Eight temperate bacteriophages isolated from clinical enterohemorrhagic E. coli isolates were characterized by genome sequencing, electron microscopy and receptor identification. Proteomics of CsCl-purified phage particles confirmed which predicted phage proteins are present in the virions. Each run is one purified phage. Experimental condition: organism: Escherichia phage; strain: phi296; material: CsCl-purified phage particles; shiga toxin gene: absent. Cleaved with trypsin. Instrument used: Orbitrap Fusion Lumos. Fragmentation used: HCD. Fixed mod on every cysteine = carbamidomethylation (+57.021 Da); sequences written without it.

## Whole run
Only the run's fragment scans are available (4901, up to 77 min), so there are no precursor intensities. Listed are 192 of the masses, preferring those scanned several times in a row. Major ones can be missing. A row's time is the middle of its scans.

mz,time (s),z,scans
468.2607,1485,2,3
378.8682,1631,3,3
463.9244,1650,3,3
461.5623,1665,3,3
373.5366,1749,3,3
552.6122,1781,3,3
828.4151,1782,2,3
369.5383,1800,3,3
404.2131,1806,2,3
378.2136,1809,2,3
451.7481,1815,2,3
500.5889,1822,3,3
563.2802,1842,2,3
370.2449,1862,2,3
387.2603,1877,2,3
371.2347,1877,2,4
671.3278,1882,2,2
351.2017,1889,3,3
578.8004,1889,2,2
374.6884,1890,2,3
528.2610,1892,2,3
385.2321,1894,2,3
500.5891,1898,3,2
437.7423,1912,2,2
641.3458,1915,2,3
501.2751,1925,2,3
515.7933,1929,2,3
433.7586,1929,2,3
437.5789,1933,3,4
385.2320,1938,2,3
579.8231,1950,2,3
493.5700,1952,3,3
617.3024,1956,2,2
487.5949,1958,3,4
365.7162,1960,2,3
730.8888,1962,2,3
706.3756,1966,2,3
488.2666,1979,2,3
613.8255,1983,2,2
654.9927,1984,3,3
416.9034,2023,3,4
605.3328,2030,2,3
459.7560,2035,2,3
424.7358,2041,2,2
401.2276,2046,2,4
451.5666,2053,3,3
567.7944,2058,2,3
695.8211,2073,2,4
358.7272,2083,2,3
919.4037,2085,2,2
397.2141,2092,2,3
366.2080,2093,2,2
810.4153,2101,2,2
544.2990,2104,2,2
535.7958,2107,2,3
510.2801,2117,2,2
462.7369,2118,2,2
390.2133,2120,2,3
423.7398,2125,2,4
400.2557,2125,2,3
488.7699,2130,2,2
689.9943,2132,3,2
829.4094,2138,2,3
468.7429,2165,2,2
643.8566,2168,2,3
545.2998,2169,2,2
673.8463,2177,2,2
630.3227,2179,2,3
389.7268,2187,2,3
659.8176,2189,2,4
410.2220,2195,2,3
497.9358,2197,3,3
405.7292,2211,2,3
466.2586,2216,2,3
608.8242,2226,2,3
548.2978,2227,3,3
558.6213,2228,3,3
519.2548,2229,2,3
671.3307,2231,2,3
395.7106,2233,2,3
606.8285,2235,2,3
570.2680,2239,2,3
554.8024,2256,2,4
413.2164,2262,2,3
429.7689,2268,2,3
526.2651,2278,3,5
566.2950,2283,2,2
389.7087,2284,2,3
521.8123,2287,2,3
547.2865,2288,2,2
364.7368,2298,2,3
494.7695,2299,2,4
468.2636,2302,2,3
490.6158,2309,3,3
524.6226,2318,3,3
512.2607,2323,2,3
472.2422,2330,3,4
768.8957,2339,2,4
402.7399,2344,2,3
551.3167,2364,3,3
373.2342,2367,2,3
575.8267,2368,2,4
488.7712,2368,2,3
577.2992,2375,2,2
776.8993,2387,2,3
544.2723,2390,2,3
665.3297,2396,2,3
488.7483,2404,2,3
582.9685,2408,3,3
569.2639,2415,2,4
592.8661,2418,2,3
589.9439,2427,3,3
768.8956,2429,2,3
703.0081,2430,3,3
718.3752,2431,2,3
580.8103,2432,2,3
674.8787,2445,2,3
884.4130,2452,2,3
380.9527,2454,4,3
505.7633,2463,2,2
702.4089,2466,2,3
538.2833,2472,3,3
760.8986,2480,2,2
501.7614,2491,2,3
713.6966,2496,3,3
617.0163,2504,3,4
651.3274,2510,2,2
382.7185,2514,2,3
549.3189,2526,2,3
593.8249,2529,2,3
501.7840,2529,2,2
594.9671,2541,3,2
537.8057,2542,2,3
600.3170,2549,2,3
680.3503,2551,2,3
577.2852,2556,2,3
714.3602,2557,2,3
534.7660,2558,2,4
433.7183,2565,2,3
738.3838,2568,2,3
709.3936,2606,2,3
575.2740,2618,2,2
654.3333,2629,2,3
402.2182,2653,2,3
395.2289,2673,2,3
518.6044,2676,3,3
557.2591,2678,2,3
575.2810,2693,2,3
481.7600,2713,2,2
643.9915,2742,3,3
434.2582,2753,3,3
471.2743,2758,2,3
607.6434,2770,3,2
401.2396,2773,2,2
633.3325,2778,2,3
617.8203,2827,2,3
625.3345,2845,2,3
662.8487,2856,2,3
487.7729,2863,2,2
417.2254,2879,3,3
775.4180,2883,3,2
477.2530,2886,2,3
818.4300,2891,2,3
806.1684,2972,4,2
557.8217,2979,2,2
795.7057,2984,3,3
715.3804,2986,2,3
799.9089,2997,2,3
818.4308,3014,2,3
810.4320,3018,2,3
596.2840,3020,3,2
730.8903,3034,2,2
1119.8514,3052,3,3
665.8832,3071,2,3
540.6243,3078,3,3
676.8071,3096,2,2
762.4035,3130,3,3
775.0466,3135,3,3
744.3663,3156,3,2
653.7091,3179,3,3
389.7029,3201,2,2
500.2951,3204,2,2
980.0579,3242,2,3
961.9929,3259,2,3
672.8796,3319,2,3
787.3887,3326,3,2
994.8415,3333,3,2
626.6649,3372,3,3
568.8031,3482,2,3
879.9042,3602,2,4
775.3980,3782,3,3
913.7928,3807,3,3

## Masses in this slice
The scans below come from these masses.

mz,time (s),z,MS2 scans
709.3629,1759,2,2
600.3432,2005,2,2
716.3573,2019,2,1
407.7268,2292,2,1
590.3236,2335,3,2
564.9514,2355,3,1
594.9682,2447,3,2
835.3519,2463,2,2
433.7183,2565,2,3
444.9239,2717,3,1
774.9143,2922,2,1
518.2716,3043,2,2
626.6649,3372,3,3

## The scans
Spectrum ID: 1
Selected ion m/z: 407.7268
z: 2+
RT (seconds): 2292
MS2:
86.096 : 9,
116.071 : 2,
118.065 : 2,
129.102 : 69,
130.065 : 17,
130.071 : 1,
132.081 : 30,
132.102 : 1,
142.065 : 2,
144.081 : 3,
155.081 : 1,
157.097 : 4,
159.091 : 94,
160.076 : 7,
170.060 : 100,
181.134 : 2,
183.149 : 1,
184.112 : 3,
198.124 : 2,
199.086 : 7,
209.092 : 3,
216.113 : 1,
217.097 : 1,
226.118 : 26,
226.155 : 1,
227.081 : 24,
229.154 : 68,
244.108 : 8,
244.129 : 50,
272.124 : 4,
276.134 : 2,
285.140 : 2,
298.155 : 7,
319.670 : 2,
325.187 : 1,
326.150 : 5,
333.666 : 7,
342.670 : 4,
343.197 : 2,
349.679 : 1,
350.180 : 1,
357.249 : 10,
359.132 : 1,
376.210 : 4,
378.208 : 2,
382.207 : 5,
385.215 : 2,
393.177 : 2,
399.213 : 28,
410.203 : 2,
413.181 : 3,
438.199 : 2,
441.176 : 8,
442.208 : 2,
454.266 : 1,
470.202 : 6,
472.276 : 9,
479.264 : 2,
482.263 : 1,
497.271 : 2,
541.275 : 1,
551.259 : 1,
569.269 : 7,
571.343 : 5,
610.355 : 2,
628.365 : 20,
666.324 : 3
Leading candidate: WGVDKPL - very strong, 99%
Matched peaks: imm(W) = 159.09 | y2+ = 229.15 | parent-NH3++ = 399.21 | y6+ = 628.37 | y3+ = 357.25 | y4+ = 472.28 | imm(L/I) = 86.10 | b2+ = 244.11 | b6-NH3++ = 333.67 | b5-NH3+ = 569.27 | y5+ = 571.34 | int GVD = 272.12 | b6-NH3+ = 666.32 | y6-H2O+ = 610.36 | b5-NH3++ = 285.14 | int VDK = 343.20 | y4-H2O+ = 454.27 | y1+ = 132.10 | a2+ = 216.11

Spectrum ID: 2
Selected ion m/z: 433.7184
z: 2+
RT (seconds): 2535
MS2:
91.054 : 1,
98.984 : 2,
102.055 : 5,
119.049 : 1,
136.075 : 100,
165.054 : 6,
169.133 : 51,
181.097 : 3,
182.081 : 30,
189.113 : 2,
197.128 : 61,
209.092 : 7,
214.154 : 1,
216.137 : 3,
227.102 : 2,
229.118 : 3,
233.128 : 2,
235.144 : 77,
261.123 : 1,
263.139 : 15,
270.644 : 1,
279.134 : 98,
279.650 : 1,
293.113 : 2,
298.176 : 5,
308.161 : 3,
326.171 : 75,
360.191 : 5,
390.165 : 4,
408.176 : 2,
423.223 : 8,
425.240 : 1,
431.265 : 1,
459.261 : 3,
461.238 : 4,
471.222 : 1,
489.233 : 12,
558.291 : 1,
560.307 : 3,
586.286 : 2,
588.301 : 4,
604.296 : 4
Leading candidate: YVPVEPY - very strong, 98%
Matched peaks: imm(Y) = 136.08 | y2+ = 279.13 | a2+ = 235.14 | int PVE = 326.17 | int VP = 197.13 | int VP-CO = 169.13 | y1+ = 182.08 | b2+ = 263.14 | y4-H2O+ = 489.23 | int PVEP = 423.22 | int EP-H2O = 209.09 | imm(E) = 102.06 | b3+ = 360.19 | y3-H2O+ = 390.17 | b5+ = 588.30 | y5+ = 604.30 | int PVE-H2O = 308.16 | int VE = 229.12 | b4+ = 459.26 | a5+ = 560.31 | y3+ = 408.18 | y5-H2O+ = 586.29 | int EP = 227.10 | y2-H2O+ = 261.12 | a4+ = 431.27 | int VPVE = 425.24

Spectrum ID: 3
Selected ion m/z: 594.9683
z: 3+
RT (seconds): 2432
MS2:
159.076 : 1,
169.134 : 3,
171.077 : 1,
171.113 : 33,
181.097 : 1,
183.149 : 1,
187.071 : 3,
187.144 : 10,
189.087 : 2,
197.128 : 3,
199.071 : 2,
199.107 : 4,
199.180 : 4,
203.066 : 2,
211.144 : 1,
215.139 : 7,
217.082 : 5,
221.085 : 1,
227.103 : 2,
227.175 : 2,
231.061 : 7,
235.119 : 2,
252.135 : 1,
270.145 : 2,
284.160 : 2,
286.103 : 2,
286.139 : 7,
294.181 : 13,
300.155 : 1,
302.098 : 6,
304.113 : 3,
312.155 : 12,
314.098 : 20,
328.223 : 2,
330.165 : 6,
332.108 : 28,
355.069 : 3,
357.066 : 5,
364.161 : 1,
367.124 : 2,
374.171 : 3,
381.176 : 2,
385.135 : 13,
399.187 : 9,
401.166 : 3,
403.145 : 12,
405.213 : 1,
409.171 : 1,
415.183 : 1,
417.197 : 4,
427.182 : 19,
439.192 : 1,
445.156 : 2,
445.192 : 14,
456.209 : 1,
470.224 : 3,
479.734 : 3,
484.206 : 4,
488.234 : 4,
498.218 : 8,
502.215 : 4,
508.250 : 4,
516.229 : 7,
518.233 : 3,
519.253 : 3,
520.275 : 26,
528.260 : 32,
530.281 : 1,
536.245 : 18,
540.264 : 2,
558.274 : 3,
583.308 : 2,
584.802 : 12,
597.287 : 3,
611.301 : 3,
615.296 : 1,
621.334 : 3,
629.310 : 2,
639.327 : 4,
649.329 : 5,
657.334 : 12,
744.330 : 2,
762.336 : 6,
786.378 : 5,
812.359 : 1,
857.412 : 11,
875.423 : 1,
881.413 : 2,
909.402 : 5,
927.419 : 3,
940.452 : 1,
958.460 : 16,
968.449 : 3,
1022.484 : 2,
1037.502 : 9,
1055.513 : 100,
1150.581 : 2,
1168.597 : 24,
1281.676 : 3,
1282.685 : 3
Leading candidate: VADDTILPTAEHPEFK - very strong, 99%
Matched peaks: y9+ = 1055.51 | b2+ = 171.11 | y9++ = 528.26 | int DDT = 332.11 | y4+ = 520.28 | y10+ = 1168.60 | int DDT-H2O = 314.10 | int PTAEH = 536.25 | y8+ = 958.46 | int DDTI = 445.19 | y2+ = 294.18 | y10++ = 584.80 | int ADDT = 403.15 | int DTI-H2O = 312.16 | y5+ = 657.33 | y7+ = 857.41 | int TI-CO = 187.14 | int PTAE = 399.19 | y9-H2O+ = 1037.50 | int TI = 215.14 | b3+ = 286.14 | int DD = 231.06 | int DTI = 330.17 | int ADD = 302.10 | int DT = 217.08 | y6+ = 786.38 | y5-H2O+ = 639.33 | int IL-CO = 199.18 | int PT = 199.11 | b5-H2O+ = 484.21 | b5+ = 502.22 | y9-H2O++ = 519.25 | b4+ = 401.17 | y8++ = 479.73 | b6-H2O+ = 597.29 | int AD = 187.07 | y11+ isotope = 1282.69 | int PEF = 374.17 | y11+ = 1281.68 | int TI-H2O = 197.13 | y10-H2O+ = 1150.58 | int IL = 227.18 | int TIL = 328.22 | int PE = 227.10 | int PTA = 270.15 | int HP = 235.12 | int DT-H2O = 199.07 | int DT-CO = 189.09 | int DD-CO = 203.07 | y8-H2O+ = 940.45 | y3-H2O+ = 405.21 | b6+ = 615.30 | int TAEH = 439.19 | int AD-CO = 159.08 | int PT-H2O = 181.10 | int PTA-H2O = 252.14 | int LP = 211.14 | int LP-CO = 183.15 | int EHP = 364.16

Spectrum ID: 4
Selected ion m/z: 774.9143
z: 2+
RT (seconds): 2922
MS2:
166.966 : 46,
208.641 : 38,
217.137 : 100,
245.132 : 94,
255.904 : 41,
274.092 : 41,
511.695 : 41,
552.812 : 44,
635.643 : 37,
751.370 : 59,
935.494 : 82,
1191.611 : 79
Leading candidate: MLLGAQALANAYGQK - strong, 90%
Matched peaks: a2+ = 217.14 | b2+ = 245.13 | y9+ = 935.49 | y12+ = 1191.61 | y7+ = 751.37

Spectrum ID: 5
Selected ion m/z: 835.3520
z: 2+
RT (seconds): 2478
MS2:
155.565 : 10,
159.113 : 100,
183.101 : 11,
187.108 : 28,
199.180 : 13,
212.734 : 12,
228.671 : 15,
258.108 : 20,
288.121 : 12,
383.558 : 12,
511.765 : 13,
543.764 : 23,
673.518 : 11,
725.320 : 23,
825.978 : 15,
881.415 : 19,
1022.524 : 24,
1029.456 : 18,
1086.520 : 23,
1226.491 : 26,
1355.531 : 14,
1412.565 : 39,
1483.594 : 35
Leading candidate: SVAGEDDDGVNWYDK - strong, 90%
Matched peaks: a2+ = 159.11 | y12+ = 1412.57 | y13+ = 1483.59 | b2+ = 187.11 | y10+ = 1226.49 | y5+ = 725.32 | int AGE = 258.11 | y7+ = 881.42 | y11+ = 1355.53

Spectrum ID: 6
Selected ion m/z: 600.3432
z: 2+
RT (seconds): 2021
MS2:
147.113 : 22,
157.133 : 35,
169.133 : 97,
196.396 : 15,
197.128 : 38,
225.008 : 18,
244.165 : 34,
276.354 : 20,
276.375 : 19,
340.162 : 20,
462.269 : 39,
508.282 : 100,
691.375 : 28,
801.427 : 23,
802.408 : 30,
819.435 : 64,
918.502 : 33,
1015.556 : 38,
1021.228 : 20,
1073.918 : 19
Leading candidate: LAPVQQTPAFK - very strong, 99%
Matched peaks: y9++ = 508.28 | int PV-CO = 169.13 | y7+ = 819.44 | y4+ = 462.27 | y9+ = 1015.56 | int PV = 197.13 | a2+ = 157.13 | y8+ = 918.50 | y7-NH3+ = 802.41 | y6+ = 691.38 | y7-H2O+ = 801.43 | y1+ = 147.11

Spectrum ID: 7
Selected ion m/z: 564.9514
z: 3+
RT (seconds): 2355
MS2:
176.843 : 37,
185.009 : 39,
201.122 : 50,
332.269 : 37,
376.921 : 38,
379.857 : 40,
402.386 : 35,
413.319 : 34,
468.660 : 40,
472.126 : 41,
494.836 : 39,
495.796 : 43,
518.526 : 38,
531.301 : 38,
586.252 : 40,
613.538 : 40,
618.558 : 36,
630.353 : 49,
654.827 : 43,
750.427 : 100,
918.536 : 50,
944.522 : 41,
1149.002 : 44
Leading candidate: unidentified

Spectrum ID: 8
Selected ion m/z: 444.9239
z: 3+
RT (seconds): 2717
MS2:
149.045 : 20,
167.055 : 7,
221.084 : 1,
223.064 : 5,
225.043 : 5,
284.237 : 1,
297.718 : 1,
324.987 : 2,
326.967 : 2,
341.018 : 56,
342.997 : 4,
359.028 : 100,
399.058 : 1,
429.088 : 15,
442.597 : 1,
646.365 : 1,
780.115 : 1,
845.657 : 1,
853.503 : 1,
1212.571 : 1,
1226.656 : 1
Leading candidate: unknown

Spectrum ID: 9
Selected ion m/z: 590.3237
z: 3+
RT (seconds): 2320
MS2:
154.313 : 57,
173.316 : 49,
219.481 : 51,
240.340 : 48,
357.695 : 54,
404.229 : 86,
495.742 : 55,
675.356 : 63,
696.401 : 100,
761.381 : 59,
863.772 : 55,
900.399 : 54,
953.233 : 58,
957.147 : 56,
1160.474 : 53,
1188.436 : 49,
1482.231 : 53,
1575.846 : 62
Leading candidate: VKPTAAQIAQEEVAWK - weak, 60%; something else - weak, 40%
Matched peaks: b7+ = 696.40 | y3+ = 404.23 | y6+ = 761.38

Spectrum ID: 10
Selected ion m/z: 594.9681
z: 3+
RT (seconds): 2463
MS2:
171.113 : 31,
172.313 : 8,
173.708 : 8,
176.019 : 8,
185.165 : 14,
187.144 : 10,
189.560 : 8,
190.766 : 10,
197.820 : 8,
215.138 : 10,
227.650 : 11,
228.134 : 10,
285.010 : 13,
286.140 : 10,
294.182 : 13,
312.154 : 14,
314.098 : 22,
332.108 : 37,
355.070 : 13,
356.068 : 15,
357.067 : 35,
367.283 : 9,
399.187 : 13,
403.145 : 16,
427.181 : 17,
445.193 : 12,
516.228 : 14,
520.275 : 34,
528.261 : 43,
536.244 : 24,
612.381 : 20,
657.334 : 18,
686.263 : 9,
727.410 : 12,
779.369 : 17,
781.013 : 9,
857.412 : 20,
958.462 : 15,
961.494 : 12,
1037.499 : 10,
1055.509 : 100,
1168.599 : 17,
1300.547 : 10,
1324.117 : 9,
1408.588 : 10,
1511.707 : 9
The same precursor as scan 3. The peaks in common include scan 3's y2+, y4+, y5+, y7+, y8+, y9+, y9++ and y10+.
Leading candidate: VADDTILPTAEHPEFK - very strong, 99%
Matched peaks: y9+ = 1055.51 | y9++ = 528.26 | int DDT = 332.11 | y4+ = 520.28 | b2+ = 171.11 | int PTAEH = 536.24 | int DDT-H2O = 314.10 | y7+ = 857.41 | y5+ = 657.33 | y10+ = 1168.60 | int ADDT = 403.15 | y8+ = 958.46 | int PTAE = 399.19 | y2+ = 294.18 | int DDTI = 445.19 | y9-H2O+ = 1037.50 | b3+ = 286.14

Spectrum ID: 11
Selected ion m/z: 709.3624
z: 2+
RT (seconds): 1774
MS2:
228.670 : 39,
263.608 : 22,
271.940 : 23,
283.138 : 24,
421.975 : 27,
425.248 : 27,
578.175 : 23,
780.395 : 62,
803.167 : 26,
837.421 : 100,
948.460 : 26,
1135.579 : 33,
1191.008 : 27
Leading candidate: GPQGLQGPPGPAGER - weak, 60%; something else - weak, 40%
Matched peaks: y9+ = 837.42 | y8+ = 780.40 | y12+ = 1135.58 | y10-NH3+ = 948.46 | b3+ = 283.14

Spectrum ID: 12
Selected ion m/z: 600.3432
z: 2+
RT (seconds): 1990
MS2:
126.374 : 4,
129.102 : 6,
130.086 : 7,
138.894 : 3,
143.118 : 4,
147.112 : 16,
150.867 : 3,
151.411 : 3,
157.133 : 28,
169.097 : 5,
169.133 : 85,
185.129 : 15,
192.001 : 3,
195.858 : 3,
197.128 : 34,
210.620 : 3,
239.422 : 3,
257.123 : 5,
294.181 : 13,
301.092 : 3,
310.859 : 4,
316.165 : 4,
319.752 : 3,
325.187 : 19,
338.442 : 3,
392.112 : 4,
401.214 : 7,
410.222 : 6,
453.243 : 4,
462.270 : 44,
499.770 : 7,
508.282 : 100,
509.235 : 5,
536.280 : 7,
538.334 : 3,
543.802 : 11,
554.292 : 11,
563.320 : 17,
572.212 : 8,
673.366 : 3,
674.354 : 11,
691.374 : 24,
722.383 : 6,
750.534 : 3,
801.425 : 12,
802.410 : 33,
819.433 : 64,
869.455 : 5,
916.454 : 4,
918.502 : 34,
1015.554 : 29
Same precursor as scan 6. Shared peaks include that scan's y1+, y4+, y6+, y7+, y8+, y9+ and y9++.
Leading candidate: LAPVQQTPAFK - very strong, 99%
Matched peaks: y9++ = 508.28 | int PV-CO = 169.13 | y7+ = 819.43 | y4+ = 462.27 | int PV = 197.13 | y8+ = 918.50 | y7-NH3+ = 802.41 | y9+ = 1015.55 | a2+ = 157.13 | y6+ = 691.37 | int PVQ = 325.19 | y5+ = 563.32 | y1+ = 147.11 | b2+ = 185.13 | y2+ = 294.18 | y7-H2O+ = 801.43 | int PVQQT = 554.29 | y6-NH3+ = 674.35 | y10++ = 543.80 | y7-H2O++ = 401.21 | y9-NH3++ = 499.77 | y1-NH3+ = 130.09 | y1-H2O+ = 129.10 | y7++ = 410.22 | int QQ = 257.12 | int AP = 169.10 | int PAF = 316.17 | int PVQQ = 453.24 | y6-H2O+ = 673.37

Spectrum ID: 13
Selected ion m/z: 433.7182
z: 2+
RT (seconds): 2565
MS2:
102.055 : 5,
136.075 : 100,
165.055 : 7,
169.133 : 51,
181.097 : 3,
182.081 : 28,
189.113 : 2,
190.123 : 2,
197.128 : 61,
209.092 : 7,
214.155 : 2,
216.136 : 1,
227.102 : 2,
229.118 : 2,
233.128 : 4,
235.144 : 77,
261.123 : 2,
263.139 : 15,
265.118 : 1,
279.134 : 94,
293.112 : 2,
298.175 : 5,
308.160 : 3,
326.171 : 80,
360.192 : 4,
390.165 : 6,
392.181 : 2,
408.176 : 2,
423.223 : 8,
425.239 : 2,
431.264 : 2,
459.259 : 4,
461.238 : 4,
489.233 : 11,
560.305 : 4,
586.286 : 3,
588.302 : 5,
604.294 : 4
The same precursor as scan 2. The peaks in common include scan 2's b2+, b3+, b4+, b5+, y1+, y2+, y3+ and y5+.
Leading candidate: YVPVEPY - very strong, 98%
Matched peaks: imm(Y) = 136.08 | y2+ = 279.13 | int PVE = 326.17 | a2+ = 235.14 | int VP = 197.13 | int VP-CO = 169.13 | y1+ = 182.08 | b2+ = 263.14 | y4-H2O+ = 489.23 | int PVEP = 423.22 | int EP-H2O = 209.09 | y3-H2O+ = 390.17 | imm(E) = 102.06 | b5+ = 588.30 | b3+ = 360.19 | b4+ = 459.26 | y5+ = 604.29 | a5+ = 560.31 | int PVE-H2O = 308.16 | y5-H2O+ = 586.29 | int EP = 227.10 | y3+ = 408.18 | int VPVE = 425.24 | int VE = 229.12 | y2-H2O+ = 261.12 | a4+ = 431.26

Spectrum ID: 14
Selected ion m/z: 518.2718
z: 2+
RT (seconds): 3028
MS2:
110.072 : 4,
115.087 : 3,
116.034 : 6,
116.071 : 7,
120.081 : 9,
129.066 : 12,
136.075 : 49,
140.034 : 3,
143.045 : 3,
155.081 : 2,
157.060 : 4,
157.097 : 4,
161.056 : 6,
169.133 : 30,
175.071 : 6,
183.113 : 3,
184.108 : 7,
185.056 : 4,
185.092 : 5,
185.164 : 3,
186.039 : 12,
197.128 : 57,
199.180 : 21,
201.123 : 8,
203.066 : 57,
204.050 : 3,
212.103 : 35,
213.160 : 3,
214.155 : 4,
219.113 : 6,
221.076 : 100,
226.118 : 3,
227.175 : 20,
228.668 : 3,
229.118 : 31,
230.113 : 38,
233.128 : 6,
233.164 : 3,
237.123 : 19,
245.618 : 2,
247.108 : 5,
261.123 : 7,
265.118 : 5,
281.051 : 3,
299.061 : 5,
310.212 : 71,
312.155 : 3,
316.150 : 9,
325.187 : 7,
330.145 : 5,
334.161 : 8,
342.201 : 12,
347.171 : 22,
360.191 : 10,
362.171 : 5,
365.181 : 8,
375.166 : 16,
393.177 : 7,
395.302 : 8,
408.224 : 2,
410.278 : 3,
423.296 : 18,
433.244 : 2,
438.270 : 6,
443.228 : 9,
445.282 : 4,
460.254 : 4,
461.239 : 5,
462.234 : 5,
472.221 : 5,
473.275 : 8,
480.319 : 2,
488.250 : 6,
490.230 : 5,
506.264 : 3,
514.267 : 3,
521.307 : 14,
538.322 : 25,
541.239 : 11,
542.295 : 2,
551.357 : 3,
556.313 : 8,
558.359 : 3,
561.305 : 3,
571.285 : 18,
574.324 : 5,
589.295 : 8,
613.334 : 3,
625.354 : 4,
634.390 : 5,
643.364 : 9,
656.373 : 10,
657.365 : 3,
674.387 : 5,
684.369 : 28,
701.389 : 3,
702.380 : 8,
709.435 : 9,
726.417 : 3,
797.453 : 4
Leading candidate: GATYPVLIDS - very strong, 99%
Matched peaks: y2+ = 221.08 | int PVL = 310.21 | y2-H2O+ = 203.07 | imm(Y) = 136.08 | b3+ = 230.11 | b3-H2O+ = 212.10 | b7-H2O+ = 684.37 | int PVLID = 538.32 | b6-H2O+ = 571.29 | int PVLI = 423.30 | b4-H2O+ = 375.17 | b2+ = 129.07 | int LID = 342.20 | int YPV = 360.19 | y6+ = 643.36 | y3-H2O+ = 316.15 | b6+ = 589.30 | b7+ = 702.38 | int YPVL = 473.28 | a4+ = 365.18 | y3+ = 334.16 | b4+ = 393.18 | a7+ = 674.39 | int TYP = 362.17 | a5+ = 462.23 | b5+ = 490.23 | b5-H2O+ = 472.22 | int TYPV = 461.24 | b8-H2O+ = 797.45 | y6-H2O+ = 625.35 | a6+ = 561.31

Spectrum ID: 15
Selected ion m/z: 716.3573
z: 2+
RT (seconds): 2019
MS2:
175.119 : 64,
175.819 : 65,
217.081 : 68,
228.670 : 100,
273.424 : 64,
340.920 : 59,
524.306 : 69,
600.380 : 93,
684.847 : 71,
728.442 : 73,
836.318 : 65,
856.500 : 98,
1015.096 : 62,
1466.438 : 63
Leading candidate: TDTEEQQLQAIR - strong, 90%
Matched peaks: y7+ = 856.50 | y5+ = 600.38 | y6+ = 728.44 | b2+ = 217.08 | y1+ = 175.12

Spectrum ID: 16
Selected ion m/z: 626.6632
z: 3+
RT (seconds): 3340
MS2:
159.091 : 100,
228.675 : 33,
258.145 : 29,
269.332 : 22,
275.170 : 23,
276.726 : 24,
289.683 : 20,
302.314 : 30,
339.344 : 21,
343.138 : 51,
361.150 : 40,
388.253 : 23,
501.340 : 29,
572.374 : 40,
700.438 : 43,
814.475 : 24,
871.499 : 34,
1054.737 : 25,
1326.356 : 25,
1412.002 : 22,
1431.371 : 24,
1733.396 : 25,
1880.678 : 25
Leading candidate: SSWVLEYAAGNGAALLQK - strong, 90%
Matched peaks: imm(W) = 159.09 | b3-H2O+ = 343.14 | y7+ = 700.44 | b3+ = 361.15 | y5+ = 572.37 | y9+ = 871.50 | y4+ = 501.34 | y2-NH3+ = 258.15 | y8+ = 814.48 | y3+ = 388.25 | y2+ = 275.17

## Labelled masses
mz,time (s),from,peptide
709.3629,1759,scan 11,GPQGLQGPPGPAGER (uncertain)
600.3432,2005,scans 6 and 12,LAPVQQTPAFK
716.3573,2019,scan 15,TDTEEQQLQAIR
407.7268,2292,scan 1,WGVDKPL
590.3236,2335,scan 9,VKPTAAQIAQEEVAWK (uncertain)
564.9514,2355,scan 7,not assigned
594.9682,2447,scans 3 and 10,VADDTILPTAEHPEFK
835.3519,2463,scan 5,SVAGEDDDGVNWYDK
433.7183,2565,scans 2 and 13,YVPVEPY
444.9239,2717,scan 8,not assigned
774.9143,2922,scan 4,MLLGAQALANAYGQK
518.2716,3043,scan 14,GATYPVLIDS
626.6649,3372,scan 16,SSWVLEYAAGNGAALLQK